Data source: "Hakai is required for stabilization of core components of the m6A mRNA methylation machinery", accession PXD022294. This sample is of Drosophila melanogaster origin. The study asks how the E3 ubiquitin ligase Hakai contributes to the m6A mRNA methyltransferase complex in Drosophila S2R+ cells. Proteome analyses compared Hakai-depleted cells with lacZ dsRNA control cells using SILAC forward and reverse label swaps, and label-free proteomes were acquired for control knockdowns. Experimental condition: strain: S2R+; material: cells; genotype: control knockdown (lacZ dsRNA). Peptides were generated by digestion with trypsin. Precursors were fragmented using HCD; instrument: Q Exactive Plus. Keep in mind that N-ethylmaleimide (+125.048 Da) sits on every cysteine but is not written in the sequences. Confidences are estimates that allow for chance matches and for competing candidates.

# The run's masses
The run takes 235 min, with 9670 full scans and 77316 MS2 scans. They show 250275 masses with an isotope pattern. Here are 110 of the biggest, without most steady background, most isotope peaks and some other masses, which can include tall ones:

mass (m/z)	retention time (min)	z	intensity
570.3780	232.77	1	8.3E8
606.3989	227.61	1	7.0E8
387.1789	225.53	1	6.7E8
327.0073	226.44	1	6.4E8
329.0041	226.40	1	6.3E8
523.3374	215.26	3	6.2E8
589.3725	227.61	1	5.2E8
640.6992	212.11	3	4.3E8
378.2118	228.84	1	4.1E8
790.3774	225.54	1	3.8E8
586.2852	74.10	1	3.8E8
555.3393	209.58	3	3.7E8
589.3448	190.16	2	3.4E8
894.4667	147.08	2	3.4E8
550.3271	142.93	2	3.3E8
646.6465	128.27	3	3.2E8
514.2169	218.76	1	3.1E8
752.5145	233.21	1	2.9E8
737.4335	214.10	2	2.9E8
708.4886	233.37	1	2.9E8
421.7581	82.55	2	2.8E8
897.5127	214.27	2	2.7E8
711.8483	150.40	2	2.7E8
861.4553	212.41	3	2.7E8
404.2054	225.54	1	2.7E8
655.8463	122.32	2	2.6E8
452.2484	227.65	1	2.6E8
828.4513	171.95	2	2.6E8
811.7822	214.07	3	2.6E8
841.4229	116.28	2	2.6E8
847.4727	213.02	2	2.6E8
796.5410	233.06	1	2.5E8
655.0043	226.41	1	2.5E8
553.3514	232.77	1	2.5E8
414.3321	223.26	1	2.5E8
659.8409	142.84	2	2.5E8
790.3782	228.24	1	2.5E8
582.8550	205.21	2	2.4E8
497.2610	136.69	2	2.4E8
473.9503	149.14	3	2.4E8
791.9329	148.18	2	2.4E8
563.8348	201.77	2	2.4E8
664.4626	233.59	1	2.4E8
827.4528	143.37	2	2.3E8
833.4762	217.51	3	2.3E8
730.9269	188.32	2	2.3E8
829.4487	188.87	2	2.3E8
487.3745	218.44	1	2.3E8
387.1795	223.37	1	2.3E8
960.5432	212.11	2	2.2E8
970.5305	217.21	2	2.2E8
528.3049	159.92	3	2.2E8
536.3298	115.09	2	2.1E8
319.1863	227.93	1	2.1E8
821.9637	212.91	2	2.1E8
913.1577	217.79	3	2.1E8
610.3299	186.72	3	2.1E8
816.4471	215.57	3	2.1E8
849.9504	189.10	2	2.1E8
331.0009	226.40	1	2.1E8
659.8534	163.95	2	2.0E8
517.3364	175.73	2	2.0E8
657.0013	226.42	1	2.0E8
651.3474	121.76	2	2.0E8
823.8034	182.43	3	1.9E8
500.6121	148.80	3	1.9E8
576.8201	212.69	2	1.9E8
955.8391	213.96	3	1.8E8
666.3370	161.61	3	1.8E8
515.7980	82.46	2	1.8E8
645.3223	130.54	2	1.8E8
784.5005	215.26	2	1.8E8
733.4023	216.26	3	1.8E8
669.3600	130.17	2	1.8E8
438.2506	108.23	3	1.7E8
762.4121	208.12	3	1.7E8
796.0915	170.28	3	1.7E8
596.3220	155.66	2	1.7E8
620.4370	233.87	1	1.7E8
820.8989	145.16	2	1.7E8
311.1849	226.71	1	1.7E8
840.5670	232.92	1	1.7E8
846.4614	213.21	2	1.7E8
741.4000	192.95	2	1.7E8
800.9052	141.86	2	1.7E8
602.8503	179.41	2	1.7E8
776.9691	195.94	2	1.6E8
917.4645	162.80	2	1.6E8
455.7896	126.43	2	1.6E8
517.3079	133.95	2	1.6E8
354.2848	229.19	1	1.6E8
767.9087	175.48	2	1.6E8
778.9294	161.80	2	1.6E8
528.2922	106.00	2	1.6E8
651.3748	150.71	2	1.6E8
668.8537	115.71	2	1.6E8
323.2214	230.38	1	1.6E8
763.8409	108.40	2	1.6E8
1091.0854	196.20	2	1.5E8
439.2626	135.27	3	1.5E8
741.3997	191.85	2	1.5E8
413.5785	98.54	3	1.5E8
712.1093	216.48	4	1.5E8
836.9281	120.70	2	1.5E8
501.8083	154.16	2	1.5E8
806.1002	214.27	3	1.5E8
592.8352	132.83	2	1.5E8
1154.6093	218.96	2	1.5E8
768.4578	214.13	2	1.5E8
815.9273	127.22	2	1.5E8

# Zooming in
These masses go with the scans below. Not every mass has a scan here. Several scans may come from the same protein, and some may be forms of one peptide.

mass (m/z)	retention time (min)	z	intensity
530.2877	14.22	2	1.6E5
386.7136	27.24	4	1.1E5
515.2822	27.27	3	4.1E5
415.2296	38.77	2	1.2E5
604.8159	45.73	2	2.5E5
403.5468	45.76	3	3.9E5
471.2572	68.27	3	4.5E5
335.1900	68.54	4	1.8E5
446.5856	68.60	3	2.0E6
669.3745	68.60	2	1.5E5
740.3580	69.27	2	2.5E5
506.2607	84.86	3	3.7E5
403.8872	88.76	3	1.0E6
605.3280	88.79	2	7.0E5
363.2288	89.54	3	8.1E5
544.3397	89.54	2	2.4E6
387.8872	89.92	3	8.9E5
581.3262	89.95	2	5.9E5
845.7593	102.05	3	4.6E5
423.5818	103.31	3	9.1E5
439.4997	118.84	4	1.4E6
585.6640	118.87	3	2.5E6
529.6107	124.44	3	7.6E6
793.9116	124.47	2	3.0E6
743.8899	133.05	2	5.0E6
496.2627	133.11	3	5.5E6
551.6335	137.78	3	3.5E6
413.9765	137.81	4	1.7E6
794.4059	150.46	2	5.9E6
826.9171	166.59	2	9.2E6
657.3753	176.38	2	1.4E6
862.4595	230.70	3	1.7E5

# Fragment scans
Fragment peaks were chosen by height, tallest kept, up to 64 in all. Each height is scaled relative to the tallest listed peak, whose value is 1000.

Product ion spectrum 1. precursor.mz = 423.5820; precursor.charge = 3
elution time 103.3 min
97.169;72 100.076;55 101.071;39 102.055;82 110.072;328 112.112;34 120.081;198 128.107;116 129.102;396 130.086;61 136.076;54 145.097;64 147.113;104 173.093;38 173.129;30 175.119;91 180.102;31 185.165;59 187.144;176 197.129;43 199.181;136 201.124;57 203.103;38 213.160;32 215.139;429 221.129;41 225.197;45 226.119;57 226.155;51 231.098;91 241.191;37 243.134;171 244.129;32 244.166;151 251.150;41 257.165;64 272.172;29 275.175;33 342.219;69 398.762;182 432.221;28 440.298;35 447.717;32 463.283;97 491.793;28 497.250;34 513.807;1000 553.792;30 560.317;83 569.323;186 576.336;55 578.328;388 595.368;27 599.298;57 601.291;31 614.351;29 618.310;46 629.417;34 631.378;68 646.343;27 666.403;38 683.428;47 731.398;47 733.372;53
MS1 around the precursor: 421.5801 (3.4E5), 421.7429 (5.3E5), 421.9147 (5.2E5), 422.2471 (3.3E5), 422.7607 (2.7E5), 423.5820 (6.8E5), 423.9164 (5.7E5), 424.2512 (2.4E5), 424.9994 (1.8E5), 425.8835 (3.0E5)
Top candidate: LETEIAALRPR
Certainty: very strong
Not ruled out: -
Source protein: CENP-meta, isoform D (cmet, M9PD87)
Assignments: 102.055 (imm. E) | 175.119 (y1) | 203.103 (internal-ET-CO) | 215.139 (a2) | 231.098 (internal-ET) | 243.134 (b2) | 272.172 (y2) | 342.219 (y6 2+) | 398.762 (y7 2+) | 463.283 (y8 2+) | 513.807 (y9 2+) | 569.323 (y10-H2O 2+) | 578.328 (y10 2+) | 595.368 (y5-NH3) | 666.403 (y6-NH3) | 683.428 (y6)

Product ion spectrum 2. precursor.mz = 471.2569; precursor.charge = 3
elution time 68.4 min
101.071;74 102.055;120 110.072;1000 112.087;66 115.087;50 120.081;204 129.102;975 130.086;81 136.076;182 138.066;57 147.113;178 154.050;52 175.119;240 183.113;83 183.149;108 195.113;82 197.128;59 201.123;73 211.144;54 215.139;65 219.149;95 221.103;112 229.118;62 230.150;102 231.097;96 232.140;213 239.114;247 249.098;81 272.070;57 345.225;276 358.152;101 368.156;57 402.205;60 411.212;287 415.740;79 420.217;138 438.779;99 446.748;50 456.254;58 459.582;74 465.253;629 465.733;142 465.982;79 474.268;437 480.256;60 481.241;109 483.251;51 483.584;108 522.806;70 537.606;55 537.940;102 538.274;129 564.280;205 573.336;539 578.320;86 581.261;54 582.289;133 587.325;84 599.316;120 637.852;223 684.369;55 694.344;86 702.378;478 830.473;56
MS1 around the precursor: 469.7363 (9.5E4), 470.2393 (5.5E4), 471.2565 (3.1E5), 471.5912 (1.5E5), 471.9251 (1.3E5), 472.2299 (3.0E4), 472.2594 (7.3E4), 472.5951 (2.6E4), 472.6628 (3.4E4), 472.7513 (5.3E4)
Top candidate: HTELTKEVELGR
Certainty: very strong
Not ruled out: -
Source protein: CENP-meta, isoform D (cmet, M9PD87)
Assignments: 102.055 (imm. E) | 110.072 (imm. H) | 112.087 (imm. R-NH3) | 175.119 (y1) | 197.128 (internal-LT-H2O) | 201.123 (internal-EV-CO) | 215.139 (internal-LT) | 221.103 (b2-H2O) | 229.118 (internal-EV) | 230.150 (internal-TK) | 231.097 (internal-TE) | 232.140 (y2) | 239.114 (b2) | 345.225 (y3) | 368.156 (b3) | 411.212 (b7-H2O 2+) | 415.740 (y7 2+) | 420.217 (b7 2+) | 456.254 (y4-H2O) | 465.253 (precursor-H2O 3+) | 474.268 (y4) | 481.241 (b4) | 522.806 (y9 2+) | 564.280 (b5-H2O) | 573.336 (y5) | 578.320 (y10-H2O 2+) | 582.289 (b5) | 587.325 (y10 2+) | 637.852 (y11 2+) | 684.369 (y6-H2O) | 702.378 (y6) | 830.473 (y7)

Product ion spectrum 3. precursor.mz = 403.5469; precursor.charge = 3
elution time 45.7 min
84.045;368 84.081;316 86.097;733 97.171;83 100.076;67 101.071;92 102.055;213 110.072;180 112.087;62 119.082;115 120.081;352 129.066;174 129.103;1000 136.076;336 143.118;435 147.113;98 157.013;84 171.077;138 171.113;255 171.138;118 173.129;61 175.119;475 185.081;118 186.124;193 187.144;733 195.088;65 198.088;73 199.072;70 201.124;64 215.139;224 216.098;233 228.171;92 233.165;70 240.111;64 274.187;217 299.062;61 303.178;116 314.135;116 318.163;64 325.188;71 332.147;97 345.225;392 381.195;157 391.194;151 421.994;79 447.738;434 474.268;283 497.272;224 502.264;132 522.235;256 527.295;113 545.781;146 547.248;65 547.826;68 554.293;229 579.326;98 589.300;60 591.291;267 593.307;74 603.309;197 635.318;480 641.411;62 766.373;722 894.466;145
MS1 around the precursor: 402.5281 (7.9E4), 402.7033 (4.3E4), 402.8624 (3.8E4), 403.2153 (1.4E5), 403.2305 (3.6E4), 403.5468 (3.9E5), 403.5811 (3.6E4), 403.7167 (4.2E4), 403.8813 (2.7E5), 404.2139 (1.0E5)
Top candidate: TNVKYEEAVR
Certainty: very strong
Not ruled out: -
Source protein: CENP-meta, isoform D (cmet, M9PD87) (or a close relative)
Assignments: 84.045 (imm. E-H2O) | 84.081 (imm. K-NH3) | 102.055 (imm. E) | 112.087 (imm. R-NH3) | 136.076 (imm. Y) | 175.119 (y1) | 198.088 (b2-H2O) | 199.072 (b2-NH3) | 216.098 (b2) | 274.187 (y2) | 345.225 (y3) | 447.738 (y7 2+) | 474.268 (y4) | 497.272 (y8 2+) | 545.781 (y9-NH3 2+) | 554.293 (y9 2+) | 589.300 (b5-NH3) | 603.309 (y5) | 766.373 (y6) | 894.466 (y7)

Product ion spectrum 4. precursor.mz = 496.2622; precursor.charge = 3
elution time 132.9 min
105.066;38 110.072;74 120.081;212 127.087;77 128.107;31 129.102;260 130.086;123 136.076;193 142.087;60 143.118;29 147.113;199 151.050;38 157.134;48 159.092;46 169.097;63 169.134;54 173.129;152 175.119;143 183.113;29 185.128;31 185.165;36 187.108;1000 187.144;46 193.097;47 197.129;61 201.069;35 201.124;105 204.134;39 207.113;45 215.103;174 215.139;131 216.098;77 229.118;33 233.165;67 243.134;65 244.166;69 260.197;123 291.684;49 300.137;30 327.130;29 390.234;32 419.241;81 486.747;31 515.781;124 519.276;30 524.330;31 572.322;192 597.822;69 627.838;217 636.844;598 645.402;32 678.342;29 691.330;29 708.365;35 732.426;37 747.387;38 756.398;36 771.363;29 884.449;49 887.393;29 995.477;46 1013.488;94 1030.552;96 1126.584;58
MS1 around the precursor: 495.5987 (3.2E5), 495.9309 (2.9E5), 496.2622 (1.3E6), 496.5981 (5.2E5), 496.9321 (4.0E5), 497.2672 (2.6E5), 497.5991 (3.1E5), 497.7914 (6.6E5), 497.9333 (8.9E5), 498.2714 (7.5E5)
Top candidate: DVEINELREELK
Certainty: strong
Not ruled out: -
Source protein: CENP-meta, isoform D (cmet, M9PD87)
Assignments: 129.102 (y1-H2O) | 130.086 (y1-NH3) | 147.113 (y1) | 187.108 (a2) | 201.124 (internal-VE-CO) | 215.103 (b2) | 215.139 (internal-EI-CO) | 229.118 (internal-VE) | 243.134 (internal-EI) | 260.197 (y2) | 515.781 (y8 2+) | 572.322 (y9 2+) | 627.838 (y10-H2O 2+) | 636.844 (y10 2+) | 1030.552 (y8)

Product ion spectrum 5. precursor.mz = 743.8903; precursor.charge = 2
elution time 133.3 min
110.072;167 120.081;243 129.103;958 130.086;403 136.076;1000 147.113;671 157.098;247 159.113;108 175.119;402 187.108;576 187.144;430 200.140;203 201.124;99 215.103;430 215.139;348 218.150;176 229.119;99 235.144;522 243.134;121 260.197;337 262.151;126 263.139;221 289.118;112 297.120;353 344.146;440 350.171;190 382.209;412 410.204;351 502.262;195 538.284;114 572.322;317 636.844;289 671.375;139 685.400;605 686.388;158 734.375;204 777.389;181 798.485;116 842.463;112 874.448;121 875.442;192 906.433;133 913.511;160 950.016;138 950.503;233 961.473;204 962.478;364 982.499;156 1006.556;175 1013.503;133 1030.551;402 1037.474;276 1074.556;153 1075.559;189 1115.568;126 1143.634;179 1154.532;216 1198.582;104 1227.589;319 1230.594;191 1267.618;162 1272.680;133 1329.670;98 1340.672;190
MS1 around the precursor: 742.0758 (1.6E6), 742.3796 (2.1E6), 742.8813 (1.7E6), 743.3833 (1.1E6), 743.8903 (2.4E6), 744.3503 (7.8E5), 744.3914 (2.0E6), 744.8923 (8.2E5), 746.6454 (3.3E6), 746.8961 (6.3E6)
Same neutral mass as scan 4, in a different charge state and at about the same time. Recurring here: that scan's b2, y1, y2, y8, y9 2+ and y10 2+.
Top candidate: DVEINELREELK
Certainty: very strong
Not ruled out: -
Source protein: CENP-meta, isoform D (cmet, M9PD87)
Assignments: 129.103 (y1-H2O) | 130.086 (y1-NH3) | 147.113 (y1) | 187.108 (a2) | 215.103 (b2) | 260.197 (y2) | 344.146 (b3) | 572.322 (y9 2+) | 636.844 (y10 2+) | 1030.551 (y8) | 1143.634 (y9) | 1227.589 (b10) | 1272.680 (y10) | 1340.672 (b11)
Likely also present: SVYVMEFQPTER (2+, m/z 743.35): 175.119 (y1) | 350.171 (b3) | 502.262 (y4) | 777.389 (y6) | 906.433 (y7) | 1037.474 (y8)

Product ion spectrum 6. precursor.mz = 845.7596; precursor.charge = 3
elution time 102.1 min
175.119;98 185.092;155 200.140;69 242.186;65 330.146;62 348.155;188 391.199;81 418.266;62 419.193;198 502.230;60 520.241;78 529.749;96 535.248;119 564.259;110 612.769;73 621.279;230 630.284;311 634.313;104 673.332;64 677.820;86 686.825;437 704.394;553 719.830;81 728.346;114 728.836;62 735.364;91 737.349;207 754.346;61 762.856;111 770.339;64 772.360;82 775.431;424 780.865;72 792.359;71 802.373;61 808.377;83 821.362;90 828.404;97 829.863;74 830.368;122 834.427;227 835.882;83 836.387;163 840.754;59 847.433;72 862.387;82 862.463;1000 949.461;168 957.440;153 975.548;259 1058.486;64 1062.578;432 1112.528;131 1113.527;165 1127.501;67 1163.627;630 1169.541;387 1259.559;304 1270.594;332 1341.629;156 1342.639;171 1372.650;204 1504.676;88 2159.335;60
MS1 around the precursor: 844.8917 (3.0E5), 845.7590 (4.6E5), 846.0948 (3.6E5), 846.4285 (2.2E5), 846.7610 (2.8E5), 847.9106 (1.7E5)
Top candidate: LRQNENSDTSNITSLSAGQTSALK
Certainty: strong
Not ruled out: -
Source protein: CENP-meta, isoform D (cmet, M9PD87)
Assignments: 242.186 (y2-H2O) | 418.266 (y4) | 529.749 (b9 2+) | 564.259 (b10-H2O 2+) | 621.279 (b11-H2O 2+) | 630.284 (b11 2+) | 677.820 (b12-H2O 2+) | 686.825 (b12 2+) | 704.394 (y7) | 728.346 (b13-H2O 2+) | 728.836 (b13-NH3 2+) | 737.349 (b13 2+) | 772.360 (b14-NH3 2+) | 775.431 (y8) | 780.865 (b14 2+) | 828.404 (b15-H2O 2+) | 847.433 (y17 2+) | 862.463 (y9) | 957.440 (b8) | 975.548 (y10) | 1058.486 (b9) | 1062.578 (y11) | 1127.501 (b10-H2O) | 1163.627 (y12) | 1259.559 (b11) | 1372.650 (b12)

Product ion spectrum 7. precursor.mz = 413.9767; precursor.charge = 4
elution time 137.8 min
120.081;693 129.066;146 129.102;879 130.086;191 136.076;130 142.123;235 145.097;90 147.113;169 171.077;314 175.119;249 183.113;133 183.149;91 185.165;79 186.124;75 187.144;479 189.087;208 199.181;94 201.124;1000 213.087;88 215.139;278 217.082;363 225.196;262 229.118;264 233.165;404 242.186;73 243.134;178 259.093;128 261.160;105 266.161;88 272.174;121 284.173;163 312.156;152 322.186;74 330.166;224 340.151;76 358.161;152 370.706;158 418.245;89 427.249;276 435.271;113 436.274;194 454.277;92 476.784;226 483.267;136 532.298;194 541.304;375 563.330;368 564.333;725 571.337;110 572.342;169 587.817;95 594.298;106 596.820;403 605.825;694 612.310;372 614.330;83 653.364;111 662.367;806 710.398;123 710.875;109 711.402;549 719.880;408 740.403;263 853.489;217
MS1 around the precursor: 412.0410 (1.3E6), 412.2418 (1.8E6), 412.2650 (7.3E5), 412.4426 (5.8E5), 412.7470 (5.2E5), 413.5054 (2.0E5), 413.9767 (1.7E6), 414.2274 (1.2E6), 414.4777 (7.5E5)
Top candidate: ITDLEEVLKEAQHK
Certainty: very strong
Not ruled out: -
Source protein: CENP-meta, isoform D (cmet, M9PD87)
Assignments: 129.102 (y1-H2O) | 130.086 (y1-NH3) | 147.113 (y1) | 187.144 (a2) | 189.087 (internal-TD-CO) | 201.124 (internal-DL-CO) | 215.139 (b2) | 217.082 (internal-TD) | 229.118 (internal-DL) | 242.186 (internal-LK) | 243.134 (internal-LE) | 259.093 (internal-EE) | 266.161 (y2-H2O) | 284.173 (y2) | 312.156 (b3-H2O) | 330.166 (b3) | 340.151 (internal-DLE-H2O) | 358.161 (internal-DLE) | 370.706 (y6 2+) | 418.245 (y7-H2O 2+) | 427.249 (y7 2+) | 476.784 (y8 2+) | 483.267 (y4) | 532.298 (y9-H2O 2+) | 541.304 (y9 2+) | 594.298 (y5-H2O) | 596.820 (y10-H2O 2+) | 605.825 (y10 2+) | 612.310 (y5) | 653.364 (y11-H2O 2+) | 662.367 (y11 2+) | 710.875 (y12-H2O 2+) | 719.880 (y12 2+) | 740.403 (y6) | 853.489 (y7)

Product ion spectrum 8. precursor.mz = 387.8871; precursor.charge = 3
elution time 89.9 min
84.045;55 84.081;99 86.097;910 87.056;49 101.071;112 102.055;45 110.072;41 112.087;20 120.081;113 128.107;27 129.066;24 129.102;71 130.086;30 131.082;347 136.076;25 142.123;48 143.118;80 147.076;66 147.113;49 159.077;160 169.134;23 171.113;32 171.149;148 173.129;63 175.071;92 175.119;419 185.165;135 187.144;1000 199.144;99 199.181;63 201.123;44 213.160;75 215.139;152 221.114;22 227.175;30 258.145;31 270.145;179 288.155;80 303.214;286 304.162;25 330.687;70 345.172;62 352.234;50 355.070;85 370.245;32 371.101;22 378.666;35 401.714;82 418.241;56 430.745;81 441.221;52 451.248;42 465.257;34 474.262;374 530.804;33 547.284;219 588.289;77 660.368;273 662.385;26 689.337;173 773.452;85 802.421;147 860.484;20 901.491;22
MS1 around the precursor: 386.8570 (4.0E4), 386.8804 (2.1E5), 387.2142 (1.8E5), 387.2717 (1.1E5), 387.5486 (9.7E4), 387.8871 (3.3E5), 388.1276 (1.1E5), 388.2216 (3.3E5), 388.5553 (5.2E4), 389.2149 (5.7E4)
Top candidate: TISSLLEDKR
Certainty: very strong
Not ruled out: -
Source protein: CENP-meta, isoform D (cmet, M9PD87)
Assignments: 84.045 (imm. E-H2O) | 84.081 (imm. K-NH3) | 86.097 (imm. L/I) | 102.055 (imm. E) | 112.087 (imm. R-NH3) | 147.076 (internal-SS-CO) | 173.129 (internal-IS-CO) | 175.071 (internal-SS) | 175.119 (y1) | 187.144 (a2) | 199.181 (internal-LL-CO) | 201.123 (internal-IS) | 215.139 (b2) | 227.175 (internal-LL) | 270.145 (internal-ISS-H2O) | 288.155 (internal-ISS) | 303.214 (y2) | 330.687 (y5 2+) | 418.241 (y3) | 430.745 (y7 2+) | 465.257 (y8-H2O 2+) | 474.262 (y8 2+) | 530.804 (y9 2+) | 547.284 (y4) | 660.368 (y5) | 773.452 (y6) | 860.484 (y7)
Likely also present: SAVVITFHER (3+, m/z 386.88): 159.077 (b2) | 258.145 (b3) | 304.162 (y2) | 441.221 (y3) | 588.289 (y4) | 689.337 (y5) | 802.421 (y6) | 901.491 (y7)

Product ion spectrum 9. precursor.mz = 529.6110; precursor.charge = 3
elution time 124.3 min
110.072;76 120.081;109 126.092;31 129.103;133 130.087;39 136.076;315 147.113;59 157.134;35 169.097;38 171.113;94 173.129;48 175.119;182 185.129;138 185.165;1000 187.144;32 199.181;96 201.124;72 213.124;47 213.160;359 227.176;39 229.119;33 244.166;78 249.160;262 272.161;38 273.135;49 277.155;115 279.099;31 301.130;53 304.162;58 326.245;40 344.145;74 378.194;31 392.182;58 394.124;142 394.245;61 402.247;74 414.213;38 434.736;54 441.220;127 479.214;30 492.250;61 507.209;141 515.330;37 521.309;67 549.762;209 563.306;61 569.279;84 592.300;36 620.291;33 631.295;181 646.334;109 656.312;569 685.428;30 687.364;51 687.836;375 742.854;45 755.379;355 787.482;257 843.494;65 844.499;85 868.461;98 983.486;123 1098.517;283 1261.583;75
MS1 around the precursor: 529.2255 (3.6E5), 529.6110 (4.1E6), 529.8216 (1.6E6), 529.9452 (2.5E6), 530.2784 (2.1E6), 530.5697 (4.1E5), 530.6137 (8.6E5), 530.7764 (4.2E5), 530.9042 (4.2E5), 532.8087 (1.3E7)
Top candidate: VILYDDLVSQHER
Certainty: very strong
Not ruled out: -
Source protein: CENP-meta, isoform D (cmet, M9PD87)
Assignments: 110.072 (imm. H) | 136.076 (imm. Y) | 175.119 (y1) | 185.165 (a2) | 199.181 (internal-IL-CO) | 201.124 (internal-DL-CO) | 213.160 (b2) | 227.176 (internal-IL) | 229.119 (internal-DL) | 249.160 (internal-LY-CO) | 277.155 (internal-LY) | 279.099 (internal-YD) | 304.162 (y2) | 326.245 (b3) | 344.145 (internal-DDL) | 378.194 (y6 2+) | 392.182 (internal-LYD) | 394.124 (internal-YDD) | 434.736 (y7 2+) | 441.220 (y3) | 492.250 (y8 2+) | 507.209 (internal-LYDD) | 549.762 (y9 2+) | 569.279 (y4) | 631.295 (y10 2+) | 656.312 (y5) | 687.836 (y11 2+) | 755.379 (y6) | 868.461 (y7) | 983.486 (y8) | 1098.517 (y9) | 1261.583 (y10)

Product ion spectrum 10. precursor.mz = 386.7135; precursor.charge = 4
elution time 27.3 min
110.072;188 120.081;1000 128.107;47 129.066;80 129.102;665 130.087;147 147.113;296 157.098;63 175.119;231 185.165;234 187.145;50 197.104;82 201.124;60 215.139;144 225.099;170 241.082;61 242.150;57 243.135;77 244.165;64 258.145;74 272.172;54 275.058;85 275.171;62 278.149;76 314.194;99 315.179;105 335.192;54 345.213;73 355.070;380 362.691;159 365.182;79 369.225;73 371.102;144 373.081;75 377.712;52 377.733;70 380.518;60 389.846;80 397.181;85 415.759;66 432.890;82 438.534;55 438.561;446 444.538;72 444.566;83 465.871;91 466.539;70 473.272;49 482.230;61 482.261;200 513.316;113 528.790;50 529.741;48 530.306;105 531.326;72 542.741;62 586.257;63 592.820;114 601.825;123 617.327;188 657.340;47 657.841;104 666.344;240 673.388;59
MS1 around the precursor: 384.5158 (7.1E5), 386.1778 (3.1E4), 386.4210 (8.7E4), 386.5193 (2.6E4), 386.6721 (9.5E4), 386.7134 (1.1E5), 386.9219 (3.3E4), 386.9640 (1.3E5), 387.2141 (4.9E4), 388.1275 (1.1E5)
Top candidate: VIEEQDKAKVEQK
Certainty: very strong
Not ruled out: -
Source protein: CENP-meta, isoform D (cmet, M9PD87)
Assignments: 129.102 (y1-H2O) | 130.087 (y1-NH3) | 147.113 (y1) | 185.165 (a2) | 258.145 (y2-NH3) | 275.171 (y2) | 415.759 (y7 2+) | 444.566 (y11 3+) | 473.272 (y8 2+) | 482.261 (y12 3+) | 528.790 (y9-NH3 2+) | 592.820 (y10-H2O 2+) | 601.825 (y10 2+) | 657.340 (y11-H2O 2+) | 666.344 (y11 2+)

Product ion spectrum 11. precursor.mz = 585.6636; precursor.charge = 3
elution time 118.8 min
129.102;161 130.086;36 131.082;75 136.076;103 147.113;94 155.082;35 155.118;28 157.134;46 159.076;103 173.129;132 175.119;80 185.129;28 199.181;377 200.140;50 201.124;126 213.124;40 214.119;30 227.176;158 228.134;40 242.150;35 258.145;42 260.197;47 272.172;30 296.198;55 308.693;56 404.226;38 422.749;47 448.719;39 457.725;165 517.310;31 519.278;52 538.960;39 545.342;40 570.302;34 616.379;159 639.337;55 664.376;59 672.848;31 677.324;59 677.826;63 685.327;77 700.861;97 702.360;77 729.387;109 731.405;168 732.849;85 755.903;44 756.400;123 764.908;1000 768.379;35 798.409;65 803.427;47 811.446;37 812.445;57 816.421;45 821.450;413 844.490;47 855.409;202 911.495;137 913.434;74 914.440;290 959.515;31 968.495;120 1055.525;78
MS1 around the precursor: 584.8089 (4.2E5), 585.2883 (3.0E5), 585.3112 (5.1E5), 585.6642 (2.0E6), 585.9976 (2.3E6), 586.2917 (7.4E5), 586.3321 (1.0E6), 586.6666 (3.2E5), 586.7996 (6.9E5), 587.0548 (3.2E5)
Top candidate: ILAIRNDDLDALREK
Certainty: very strong
Not ruled out: -
Source protein: CENP-meta, isoform D (cmet, M9PD87)
Assignments: 129.102 (y1-H2O) | 130.086 (y1-NH3) | 147.113 (y1) | 157.134 (internal-LA-CO) | 185.129 (internal-LA) | 199.181 (a2) | 227.176 (b2) | 258.145 (y2-H2O) | 308.693 (y5 2+) | 422.749 (y7 2+) | 545.342 (y4) | 570.302 (b10 2+) | 616.379 (y5) | 672.848 (y11 2+) | 729.387 (y12 2+) | 731.405 (y6) | 755.903 (y13-H2O 2+) | 756.400 (y13-NH3 2+) | 764.908 (y13 2+) | 812.445 (y14-H2O 2+) | 821.450 (y14 2+) | 844.490 (y7) | 911.495 (b8) | 959.515 (y8)

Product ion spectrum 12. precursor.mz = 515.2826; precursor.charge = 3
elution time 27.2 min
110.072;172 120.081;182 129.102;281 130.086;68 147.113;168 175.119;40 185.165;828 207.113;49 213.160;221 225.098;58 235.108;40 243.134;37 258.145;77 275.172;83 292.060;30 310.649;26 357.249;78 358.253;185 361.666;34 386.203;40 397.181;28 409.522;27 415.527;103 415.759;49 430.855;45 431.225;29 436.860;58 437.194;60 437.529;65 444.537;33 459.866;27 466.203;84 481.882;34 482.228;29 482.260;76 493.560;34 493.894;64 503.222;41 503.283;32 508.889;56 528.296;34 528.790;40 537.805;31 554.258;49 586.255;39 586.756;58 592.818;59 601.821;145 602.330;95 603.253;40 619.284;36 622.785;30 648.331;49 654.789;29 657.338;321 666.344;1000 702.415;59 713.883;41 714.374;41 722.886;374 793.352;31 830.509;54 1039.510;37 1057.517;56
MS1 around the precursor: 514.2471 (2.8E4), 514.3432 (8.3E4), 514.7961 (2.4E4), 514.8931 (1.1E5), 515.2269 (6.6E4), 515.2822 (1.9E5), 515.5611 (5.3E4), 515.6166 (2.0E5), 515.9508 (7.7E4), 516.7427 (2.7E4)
Same neutral mass as scan 10, at another charge and at about the same time. Recurring here: scan 10's y1, y2, y7 2+, y10 2+, y11 2+ and y12 3+.
Top candidate: VIEEQDKAKVEQK
Certainty: very strong
Not ruled out: -
Source protein: CENP-meta, isoform D (cmet, M9PD87)
Assignments: 129.102 (y1-H2O) | 130.086 (y1-NH3) | 147.113 (y1) | 185.165 (a2) | 213.160 (b2) | 243.134 (internal-IE) | 258.145 (y2-NH3) | 275.172 (y2) | 386.203 (y3-H2O) | 415.759 (y7 2+) | 482.260 (y12 3+) | 503.283 (y4) | 528.296 (y9-H2O 2+) | 528.790 (y9-NH3 2+) | 592.818 (y10-H2O 2+) | 601.821 (y10 2+) | 657.338 (y11-H2O 2+) | 666.344 (y11 2+) | 702.415 (y6) | 713.883 (y12-H2O 2+) | 714.374 (y12-NH3 2+) | 722.886 (y12 2+) | 830.509 (y7)
Likely also present: FSHSGSFSSHM[Oxidation]TSK (3+, m/z 514.89): 235.108 (b2) | 482.228 (y4) | 603.253 (b6) | 619.284 (y5) | 793.352 (y7)

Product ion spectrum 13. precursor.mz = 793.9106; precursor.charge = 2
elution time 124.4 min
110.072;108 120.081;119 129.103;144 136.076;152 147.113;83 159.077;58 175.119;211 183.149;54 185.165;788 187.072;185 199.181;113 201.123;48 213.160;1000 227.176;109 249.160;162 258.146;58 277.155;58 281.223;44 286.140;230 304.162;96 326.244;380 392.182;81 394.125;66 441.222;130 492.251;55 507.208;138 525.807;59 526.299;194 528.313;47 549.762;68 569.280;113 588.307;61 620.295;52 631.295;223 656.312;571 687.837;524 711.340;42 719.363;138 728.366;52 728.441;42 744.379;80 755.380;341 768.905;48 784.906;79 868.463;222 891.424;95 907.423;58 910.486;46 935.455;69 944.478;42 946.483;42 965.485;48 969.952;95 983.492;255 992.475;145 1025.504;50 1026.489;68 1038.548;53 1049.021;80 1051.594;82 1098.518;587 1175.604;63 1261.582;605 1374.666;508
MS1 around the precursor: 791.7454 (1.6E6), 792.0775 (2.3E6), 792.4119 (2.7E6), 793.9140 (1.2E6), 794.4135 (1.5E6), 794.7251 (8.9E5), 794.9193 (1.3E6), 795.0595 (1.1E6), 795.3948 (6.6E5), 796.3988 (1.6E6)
Same neutral mass as scan 9, in a different charge state and at about the same time. Shared peaks include scan 9's y7, y8, y8 2+, y9, y9 2+, y10, y10 2+ and y11 2+.
Top candidate: VILYDDLVSQHER
Certainty: very strong
Not ruled out: -
Source protein: CENP-meta, isoform D (cmet, M9PD87)
Assignments: 110.072 (imm. H) | 136.076 (imm. Y) | 175.119 (y1) | 185.165 (a2) | 199.181 (internal-IL-CO) | 213.160 (b2) | 227.176 (internal-IL) | 249.160 (internal-LY-CO) | 277.155 (internal-LY) | 304.162 (y2) | 326.244 (b3) | 392.182 (internal-LYD) | 394.125 (internal-YDD) | 441.222 (y3) | 492.251 (y8 2+) | 507.208 (internal-LYDD) | 549.762 (y9 2+) | 569.280 (y4) | 631.295 (y10 2+) | 656.312 (y5) | 687.837 (y11 2+) | 719.363 (b6) | 744.379 (y12 2+) | 755.380 (y6) | 784.906 (precursor-H2O 2+) | 868.463 (y7) | 965.485 (y8-H2O) | 983.492 (y8) | 1098.518 (y9) | 1261.582 (y10) | 1374.666 (y11)

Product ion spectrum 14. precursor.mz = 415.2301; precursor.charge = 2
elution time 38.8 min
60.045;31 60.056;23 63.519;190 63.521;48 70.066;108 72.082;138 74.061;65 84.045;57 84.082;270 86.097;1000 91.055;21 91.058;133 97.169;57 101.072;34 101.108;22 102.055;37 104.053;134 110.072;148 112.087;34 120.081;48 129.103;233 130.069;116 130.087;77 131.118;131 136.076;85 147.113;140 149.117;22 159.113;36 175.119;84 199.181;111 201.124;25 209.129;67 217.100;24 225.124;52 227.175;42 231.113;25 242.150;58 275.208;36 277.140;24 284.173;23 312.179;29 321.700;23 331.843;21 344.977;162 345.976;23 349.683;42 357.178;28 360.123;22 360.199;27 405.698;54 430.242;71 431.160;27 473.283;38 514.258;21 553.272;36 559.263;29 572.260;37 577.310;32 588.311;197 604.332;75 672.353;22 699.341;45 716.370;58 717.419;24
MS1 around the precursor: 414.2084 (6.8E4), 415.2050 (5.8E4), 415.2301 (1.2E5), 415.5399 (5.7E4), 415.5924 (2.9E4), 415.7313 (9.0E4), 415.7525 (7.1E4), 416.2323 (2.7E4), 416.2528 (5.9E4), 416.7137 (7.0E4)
Top candidate: LQDLNAR
Certainty: very strong
Not ruled out: -
Source protein: CENP-meta, isoform D (cmet, M9PD87)
Assignments: 84.045 (imm. Q-NH3) | 86.097 (imm. L/I) | 101.072 (imm. Q) | 112.087 (imm. R-NH3) | 175.119 (y1) | 225.124 (b2-NH3) | 242.150 (b2) | 349.683 (y6-H2O 2+) | 357.178 (b3) | 360.199 (y3) | 473.283 (y4) | 588.311 (y5) | 699.341 (y6-NH3) | 716.370 (y6)

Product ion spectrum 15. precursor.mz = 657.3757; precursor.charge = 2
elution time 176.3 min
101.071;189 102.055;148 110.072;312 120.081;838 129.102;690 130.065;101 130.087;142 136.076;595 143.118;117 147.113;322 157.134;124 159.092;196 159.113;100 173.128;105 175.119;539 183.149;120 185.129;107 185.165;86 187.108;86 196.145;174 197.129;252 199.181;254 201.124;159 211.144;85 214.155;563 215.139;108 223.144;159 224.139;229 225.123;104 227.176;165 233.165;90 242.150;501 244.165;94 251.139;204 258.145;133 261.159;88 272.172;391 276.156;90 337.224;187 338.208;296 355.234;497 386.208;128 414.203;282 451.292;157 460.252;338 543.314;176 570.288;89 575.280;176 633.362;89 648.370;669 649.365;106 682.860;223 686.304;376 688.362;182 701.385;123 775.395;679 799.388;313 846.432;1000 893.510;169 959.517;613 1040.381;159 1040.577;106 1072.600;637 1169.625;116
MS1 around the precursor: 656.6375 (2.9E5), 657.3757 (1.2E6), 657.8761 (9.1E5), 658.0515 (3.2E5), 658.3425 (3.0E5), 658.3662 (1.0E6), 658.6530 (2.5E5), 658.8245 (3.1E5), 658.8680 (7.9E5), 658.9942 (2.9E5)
Top candidate: QLLLASIDGLDR
Certainty: very strong
Not ruled out: -
Source protein: Protein phosphatase methylesterase 1 (Dmel\CG5068, Q95R98)
Assignments: 101.071 (a1) | 157.134 (internal-LA-CO) | 173.128 (internal-SI-CO) | 175.119 (y1) | 185.129 (internal-LA) | 199.181 (internal-LL-CO) | 201.124 (internal-SI) | 214.155 (a2) | 224.139 (b2-H2O) | 225.123 (b2-NH3) | 227.176 (internal-LL) | 242.150 (b2) | 337.224 (b3-H2O) | 338.208 (b3-NH3) | 355.234 (b3) | 386.208 (y3-NH3) | 451.292 (b4-NH3) | 460.252 (y4) | 575.280 (y5) | 648.370 (precursor-H2O 2+) | 688.362 (y6) | 775.395 (y7) | 846.432 (y8) | 893.510 (b9-H2O) | 959.517 (y9) | 1072.600 (y10)

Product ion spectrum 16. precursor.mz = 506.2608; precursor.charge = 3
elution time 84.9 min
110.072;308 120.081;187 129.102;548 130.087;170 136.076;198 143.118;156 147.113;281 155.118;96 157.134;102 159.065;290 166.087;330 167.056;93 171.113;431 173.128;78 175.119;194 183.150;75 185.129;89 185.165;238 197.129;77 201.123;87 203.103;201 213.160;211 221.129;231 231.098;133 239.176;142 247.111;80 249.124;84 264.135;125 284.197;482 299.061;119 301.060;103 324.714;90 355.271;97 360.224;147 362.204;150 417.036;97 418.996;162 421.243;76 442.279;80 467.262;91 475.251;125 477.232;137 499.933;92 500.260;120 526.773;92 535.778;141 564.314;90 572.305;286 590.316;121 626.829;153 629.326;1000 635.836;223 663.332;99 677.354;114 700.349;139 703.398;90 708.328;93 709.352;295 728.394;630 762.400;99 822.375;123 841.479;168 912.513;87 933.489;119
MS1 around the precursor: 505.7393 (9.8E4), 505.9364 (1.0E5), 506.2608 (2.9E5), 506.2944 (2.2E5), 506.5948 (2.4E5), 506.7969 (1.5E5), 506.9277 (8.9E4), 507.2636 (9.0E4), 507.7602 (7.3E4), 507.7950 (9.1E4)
Top candidate: VM[Oxidation]SLHTELIDSQK
Certainty: very strong
Not ruled out: -
Source protein: CENP-meta, isoform D (cmet, M9PD87)
Assignments: 110.072 (imm. H) | 129.102 (y1-H2O) | 130.087 (y1-NH3) | 147.113 (y1) | 247.111 (b2) | 362.204 (y3) | 477.232 (y4) | 500.260 (precursor-H2O 3+) | 526.773 (y9-H2O 2+) | 535.778 (y9 2+) | 572.305 (y5-H2O) | 590.316 (y5) | 626.829 (y11-H2O 2+) | 635.836 (y11 2+) | 677.354 (y12-CH4SO 2+) | 700.349 (y12-H2O 2+) | 703.398 (y6) | 709.352 (y12 2+) | 933.489 (y8)

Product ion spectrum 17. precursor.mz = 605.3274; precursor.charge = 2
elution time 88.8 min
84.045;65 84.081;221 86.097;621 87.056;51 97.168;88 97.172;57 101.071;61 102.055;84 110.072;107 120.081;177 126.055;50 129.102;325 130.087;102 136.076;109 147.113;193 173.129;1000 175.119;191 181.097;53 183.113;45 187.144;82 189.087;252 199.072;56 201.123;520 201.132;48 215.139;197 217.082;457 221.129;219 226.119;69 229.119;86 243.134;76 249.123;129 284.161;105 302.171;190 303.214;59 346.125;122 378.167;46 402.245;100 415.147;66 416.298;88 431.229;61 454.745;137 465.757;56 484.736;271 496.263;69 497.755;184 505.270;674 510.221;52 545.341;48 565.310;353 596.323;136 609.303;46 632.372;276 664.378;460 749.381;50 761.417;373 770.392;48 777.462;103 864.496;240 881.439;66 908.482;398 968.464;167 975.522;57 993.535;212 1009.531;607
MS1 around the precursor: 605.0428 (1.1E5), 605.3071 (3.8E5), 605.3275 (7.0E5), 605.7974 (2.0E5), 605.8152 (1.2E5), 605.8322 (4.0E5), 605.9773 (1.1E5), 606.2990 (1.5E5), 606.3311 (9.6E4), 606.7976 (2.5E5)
Top candidate: SITFESEIRK
Certainty: very strong
Not ruled out: -
Source protein: CENP-meta, isoform D (cmet, M9PD87)
Assignments: 84.045 (imm. E-H2O) | 84.081 (imm. K-NH3) | 86.097 (imm. L/I) | 102.055 (imm. E) | 120.081 (imm. F) | 129.102 (y1-H2O) | 130.087 (y1-NH3) | 147.113 (y1) | 173.129 (a2) | 183.113 (b2-H2O) | 187.144 (internal-IT-CO) | 189.087 (internal-ES-CO) | 199.072 (internal-ES-H2O) | 201.123 (b2) | 215.139 (internal-IT) | 217.082 (internal-ES) | 221.129 (internal-TF-CO) | 243.134 (internal-EI) | 249.123 (internal-TF) | 284.161 (b3-H2O) | 302.171 (b3) | 303.214 (y2) | 346.125 (internal-ESE) | 378.167 (internal-TFE) | 416.298 (y3) | 431.229 (b4-H2O) | 454.745 (y7 2+) | 496.263 (y8-H2O 2+) | 505.270 (y8 2+) | 545.341 (y4) | 596.323 (precursor-H2O 2+) | 632.372 (y5) | 761.417 (y6) | 908.482 (y7) | 1009.531 (y8)

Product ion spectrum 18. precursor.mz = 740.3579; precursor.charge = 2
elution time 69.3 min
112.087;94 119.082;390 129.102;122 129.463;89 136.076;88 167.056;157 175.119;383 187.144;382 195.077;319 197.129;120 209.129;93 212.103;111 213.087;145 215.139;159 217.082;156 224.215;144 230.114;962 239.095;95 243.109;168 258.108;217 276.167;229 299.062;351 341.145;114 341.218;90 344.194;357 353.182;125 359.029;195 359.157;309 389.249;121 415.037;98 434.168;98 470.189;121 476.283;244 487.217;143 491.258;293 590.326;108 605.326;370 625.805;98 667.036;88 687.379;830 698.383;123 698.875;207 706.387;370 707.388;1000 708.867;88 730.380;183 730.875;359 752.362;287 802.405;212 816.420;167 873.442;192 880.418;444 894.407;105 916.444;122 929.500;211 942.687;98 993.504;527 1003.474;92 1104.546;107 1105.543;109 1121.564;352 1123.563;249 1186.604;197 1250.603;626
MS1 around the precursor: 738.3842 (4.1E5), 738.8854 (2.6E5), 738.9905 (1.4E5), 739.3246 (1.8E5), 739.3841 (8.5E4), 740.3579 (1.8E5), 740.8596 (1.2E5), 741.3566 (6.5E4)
Top candidate: TQEQLQM[Oxidation]ESLTR
Certainty: very strong
Not ruled out: -
Source protein: CENP-meta, isoform D (cmet, M9PD87)
Assignments: 112.087 (imm. R-NH3) | 175.119 (y1) | 212.103 (b2-H2O) | 213.087 (b2-NH3) | 230.114 (b2) | 276.167 (y2) | 341.145 (b3-H2O) | 359.157 (b3) | 389.249 (y3) | 470.189 (b4-NH3) | 476.283 (y4) | 487.217 (b4) | 605.326 (y5) | 625.805 (y10 2+) | 752.362 (y6) | 816.420 (y7-CH4SO) | 880.418 (y7) | 929.500 (y8-CH4SO) | 993.504 (y8) | 1104.546 (y9-NH3) | 1105.543 (y9-NH3 isotope) | 1121.564 (y9) | 1186.604 (y10-CH4SO) | 1250.603 (y10)

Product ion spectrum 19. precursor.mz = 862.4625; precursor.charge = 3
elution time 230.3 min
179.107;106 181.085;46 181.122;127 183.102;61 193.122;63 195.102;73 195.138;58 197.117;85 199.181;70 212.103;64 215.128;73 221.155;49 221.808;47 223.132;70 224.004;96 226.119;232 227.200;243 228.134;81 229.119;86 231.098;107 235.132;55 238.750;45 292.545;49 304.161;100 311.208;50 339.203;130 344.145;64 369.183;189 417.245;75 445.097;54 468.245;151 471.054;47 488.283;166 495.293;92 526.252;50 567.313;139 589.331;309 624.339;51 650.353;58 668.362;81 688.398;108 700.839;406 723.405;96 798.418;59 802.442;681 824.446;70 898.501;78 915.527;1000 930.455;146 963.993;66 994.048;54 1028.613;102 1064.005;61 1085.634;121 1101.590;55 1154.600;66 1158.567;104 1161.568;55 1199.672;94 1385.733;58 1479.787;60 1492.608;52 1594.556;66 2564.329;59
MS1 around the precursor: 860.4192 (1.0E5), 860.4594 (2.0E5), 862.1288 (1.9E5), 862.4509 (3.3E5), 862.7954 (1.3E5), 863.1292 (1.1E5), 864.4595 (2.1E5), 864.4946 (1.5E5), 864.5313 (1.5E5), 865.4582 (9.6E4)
Top candidate: none found
A peptide near this m/z would explain some peaks: GVPQIEVTFDIDANGILNVTALER (3+, m/z 862.12): 304.161 (y2) | 417.245 (y3) | 488.283 (y4) | 495.293 (b5) | 589.331 (y5) | 624.339 (b6) | 688.398 (y6) | 723.405 (b7) | 802.442 (y7) | 824.446 (b8) | 915.527 (y8) | 1028.613 (y9) | 1085.634 (y10) | 1199.672 (y11) | 1385.733 (y13)

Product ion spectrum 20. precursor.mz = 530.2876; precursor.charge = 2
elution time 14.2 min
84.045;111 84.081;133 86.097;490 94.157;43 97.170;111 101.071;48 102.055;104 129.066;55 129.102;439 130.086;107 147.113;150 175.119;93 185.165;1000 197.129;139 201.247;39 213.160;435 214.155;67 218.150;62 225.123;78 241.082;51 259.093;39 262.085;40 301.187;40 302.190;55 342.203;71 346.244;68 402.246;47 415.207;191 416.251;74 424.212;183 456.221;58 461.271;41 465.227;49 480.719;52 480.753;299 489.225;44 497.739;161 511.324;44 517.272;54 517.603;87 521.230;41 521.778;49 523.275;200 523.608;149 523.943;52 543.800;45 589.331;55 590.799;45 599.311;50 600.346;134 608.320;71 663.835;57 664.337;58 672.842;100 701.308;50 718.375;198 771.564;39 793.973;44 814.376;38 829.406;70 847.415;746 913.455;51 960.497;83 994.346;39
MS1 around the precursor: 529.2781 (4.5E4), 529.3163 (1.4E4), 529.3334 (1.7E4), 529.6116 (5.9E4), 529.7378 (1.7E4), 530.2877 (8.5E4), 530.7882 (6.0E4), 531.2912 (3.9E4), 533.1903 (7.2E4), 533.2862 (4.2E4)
Compared with scan 12, this peptide measures about 484.27 Da lighter. Recurring here: that scan's b2 and y1. Shifted by that mass, divided by the ion's charge: that scan's y6 to 218.150 (y2 here), y7 to 346.244 (y3 here), y11 2+ to 424.212 (y7 2+ here), y12 2+ to 480.753 (y8 2+ here).
Top candidate: VIEEQDKAK
Certainty: very strong
Not ruled out: -
Source protein: CENP-meta, isoform D (cmet, M9PD87)
Assignments: 84.045 (imm. E-H2O) | 84.081 (imm. K-NH3) | 86.097 (imm. L/I) | 101.071 (imm. Q) | 102.055 (imm. E) | 129.102 (y1-H2O) | 130.086 (y1-NH3) | 147.113 (y1) | 185.165 (a2) | 213.160 (b2) | 218.150 (y2) | 241.082 (internal-EE-H2O) | 259.093 (internal-EE) | 342.203 (b3) | 346.244 (y3) | 415.207 (y7-H2O 2+) | 424.212 (y7 2+) | 461.271 (y4) | 480.753 (y8 2+) | 521.778 (precursor-NH3 2+) | 589.331 (y5) | 718.375 (y6) | 829.406 (y7-H2O) | 847.415 (y7) | 913.455 (b8) | 960.497 (y8)

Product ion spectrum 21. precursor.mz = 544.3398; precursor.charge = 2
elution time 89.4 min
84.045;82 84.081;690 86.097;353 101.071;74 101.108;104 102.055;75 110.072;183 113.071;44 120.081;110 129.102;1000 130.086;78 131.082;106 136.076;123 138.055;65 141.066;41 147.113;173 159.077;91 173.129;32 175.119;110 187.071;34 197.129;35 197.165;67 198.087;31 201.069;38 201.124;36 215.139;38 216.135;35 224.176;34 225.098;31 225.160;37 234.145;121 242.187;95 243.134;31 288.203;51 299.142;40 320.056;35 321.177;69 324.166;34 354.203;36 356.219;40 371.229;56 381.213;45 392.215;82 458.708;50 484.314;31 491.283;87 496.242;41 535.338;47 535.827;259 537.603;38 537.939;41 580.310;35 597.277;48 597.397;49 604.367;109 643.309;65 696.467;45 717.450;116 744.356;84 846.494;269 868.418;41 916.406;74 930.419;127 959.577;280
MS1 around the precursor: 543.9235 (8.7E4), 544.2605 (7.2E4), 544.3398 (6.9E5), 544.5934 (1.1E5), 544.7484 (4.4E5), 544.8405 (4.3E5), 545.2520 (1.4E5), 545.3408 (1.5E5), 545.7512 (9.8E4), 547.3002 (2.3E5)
Top candidate: KLELIVASSK
Certainty: very strong
Not ruled out: -
Source protein: CENP-meta, isoform D (cmet, M9PD87)
Assignments: 84.045 (imm. E-H2O) | 84.081 (imm. K-NH3) | 86.097 (imm. L/I) | 101.108 (a1) | 102.055 (imm. E) | 129.102 (y1-H2O) | 130.086 (y1-NH3) | 147.113 (y1) | 216.135 (y2-H2O) | 224.176 (b2-H2O) | 225.160 (b2-NH3) | 234.145 (y2) | 242.187 (b2) | 321.177 (y3) | 354.203 (b3-NH3) | 356.219 (internal-LEL) | 371.229 (b3) | 392.215 (y4) | 484.314 (b4) | 491.283 (y5) | 535.338 (precursor-H2O 2+) | 535.827 (precursor-NH3 2+) | 597.397 (b5) | 604.367 (y6) | 696.467 (b6) | 717.450 (y7) | 846.494 (y8) | 959.577 (y9)
Likely also present: GTGETFDFSK (2+, m/z 544.75): 159.077 (b2) | 381.213 (y3) | 496.242 (y4) | 643.309 (y5) | 744.356 (y6) | 930.419 (y8)

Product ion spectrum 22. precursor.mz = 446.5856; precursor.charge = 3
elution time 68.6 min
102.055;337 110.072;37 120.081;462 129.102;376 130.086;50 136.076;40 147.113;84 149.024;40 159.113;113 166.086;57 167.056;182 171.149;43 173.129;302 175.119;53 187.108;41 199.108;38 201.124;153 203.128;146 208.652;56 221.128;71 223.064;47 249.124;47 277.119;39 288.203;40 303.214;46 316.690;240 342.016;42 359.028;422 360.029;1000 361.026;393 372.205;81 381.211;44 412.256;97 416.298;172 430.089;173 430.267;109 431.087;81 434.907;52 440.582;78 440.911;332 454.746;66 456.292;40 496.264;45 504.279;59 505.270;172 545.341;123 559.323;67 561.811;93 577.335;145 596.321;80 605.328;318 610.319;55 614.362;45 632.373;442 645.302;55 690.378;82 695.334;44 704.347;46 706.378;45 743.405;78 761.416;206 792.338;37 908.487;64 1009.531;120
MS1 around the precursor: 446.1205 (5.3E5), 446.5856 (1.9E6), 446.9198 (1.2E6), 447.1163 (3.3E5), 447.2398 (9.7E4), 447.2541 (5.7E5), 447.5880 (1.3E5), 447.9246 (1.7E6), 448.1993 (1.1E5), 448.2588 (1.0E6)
Compared with scan 17, this peptide measures about 128.09 Da heavier. Shared peaks include that scan's y3, y4, y5, y6, y7, y7 2+, y8 and y8 2+. Shifted by that mass: scan 17's b3 to 430.267 (b4 here).
Top candidate: KSITFESEIRK
Certainty: very strong
Not ruled out: -
Source protein: CENP-meta, isoform D (cmet, M9PD87)
Assignments: 102.055 (imm. E) | 120.081 (imm. F) | 129.102 (y1-H2O) | 130.086 (y1-NH3) | 147.113 (y1) | 173.129 (internal-SI-CO) | 199.108 (b2-NH3) | 201.124 (internal-SI) | 208.652 (y3 2+) | 221.128 (internal-TF-CO) | 249.124 (internal-TF) | 277.119 (internal-FE) | 303.214 (y2) | 316.690 (y5 2+) | 372.205 (y6-H2O 2+) | 381.211 (y6 2+) | 412.256 (b4-H2O) | 416.298 (y3) | 430.267 (b4) | 440.582 (precursor-H2O 3+) | 440.911 (precursor-NH3 3+) | 454.746 (y7 2+) | 496.264 (y8-H2O 2+) | 505.270 (y8 2+) | 545.341 (y4) | 559.323 (b5-H2O) | 561.811 (y9 2+) | 577.335 (b5) | 596.321 (b10 2+) | 605.328 (y10 2+) | 614.362 (y5-H2O) | 632.373 (y5) | 706.378 (b6) | 743.405 (y6-H2O) | 761.416 (y6) | 908.487 (y7) | 1009.531 (y8)

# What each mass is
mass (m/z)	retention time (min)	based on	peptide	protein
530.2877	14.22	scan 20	VIEEQDKAK	cmet
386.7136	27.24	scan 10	VIEEQDKAKVEQK	cmet
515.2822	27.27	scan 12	VIEEQDKAKVEQK	cmet
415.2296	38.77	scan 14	LQDLNAR	cmet
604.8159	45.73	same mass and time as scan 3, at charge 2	TNVKYEEAVR	cmet (or a close relative)
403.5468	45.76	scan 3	TNVKYEEAVR	cmet (or a close relative)
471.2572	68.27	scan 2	HTELTKEVELGR	cmet
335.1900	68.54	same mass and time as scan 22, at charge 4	KSITFESEIRK	cmet
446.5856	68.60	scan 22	KSITFESEIRK	cmet
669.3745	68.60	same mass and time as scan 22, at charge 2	KSITFESEIRK	cmet
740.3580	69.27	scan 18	TQEQLQM[Oxidation]ESLTR	cmet
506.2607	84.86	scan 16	VM[Oxidation]SLHTELIDSQK	cmet
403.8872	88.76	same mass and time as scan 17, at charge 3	SITFESEIRK	cmet
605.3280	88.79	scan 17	SITFESEIRK	cmet
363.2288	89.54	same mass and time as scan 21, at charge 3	KLELIVASSK	cmet
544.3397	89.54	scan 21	KLELIVASSK	cmet
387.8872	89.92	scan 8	TISSLLEDKR	cmet
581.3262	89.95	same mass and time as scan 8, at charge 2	TISSLLEDKR	cmet
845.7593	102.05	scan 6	LRQNENSDTSNITSLSAGQTSALK	cmet
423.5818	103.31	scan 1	LETEIAALRPR	cmet
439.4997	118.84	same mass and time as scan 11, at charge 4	ILAIRNDDLDALREK	cmet
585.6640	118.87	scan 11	ILAIRNDDLDALREK	cmet
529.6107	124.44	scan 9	VILYDDLVSQHER	cmet
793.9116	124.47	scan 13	VILYDDLVSQHER	cmet
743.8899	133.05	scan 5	DVEINELREELK	cmet
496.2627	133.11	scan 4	DVEINELREELK	cmet
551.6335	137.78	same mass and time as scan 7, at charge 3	ITDLEEVLKEAQHK	cmet
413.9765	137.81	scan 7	ITDLEEVLKEAQHK	cmet
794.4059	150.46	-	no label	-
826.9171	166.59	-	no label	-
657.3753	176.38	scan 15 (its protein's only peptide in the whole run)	QLLLASIDGLDR	Protein phosphatase methylesterase 1 (Q95R98) (rests on one peptide)
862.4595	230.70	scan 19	no label	-

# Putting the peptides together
- Scans 1, 2, 3, 4, 5, 6, 7, 8, 9, 10, 11, 12, 13, 14, 16, 17, 18, 20, 21 and 22: 17 peptides of CENP-meta, isoform D (cmet, M9PD87). These scans cover residues 1416-1427, 1440-1449, 1526-1552, 1571-1583, 1589-1600, 1722-1733, 1837-1846, 1862-1872, 1883-1893, 1971-1983, 1989-1995, 2038-2047, 2063-2086 and 2109-2123 of its 2134 residues. 1 of the peptides could also come from a close relative.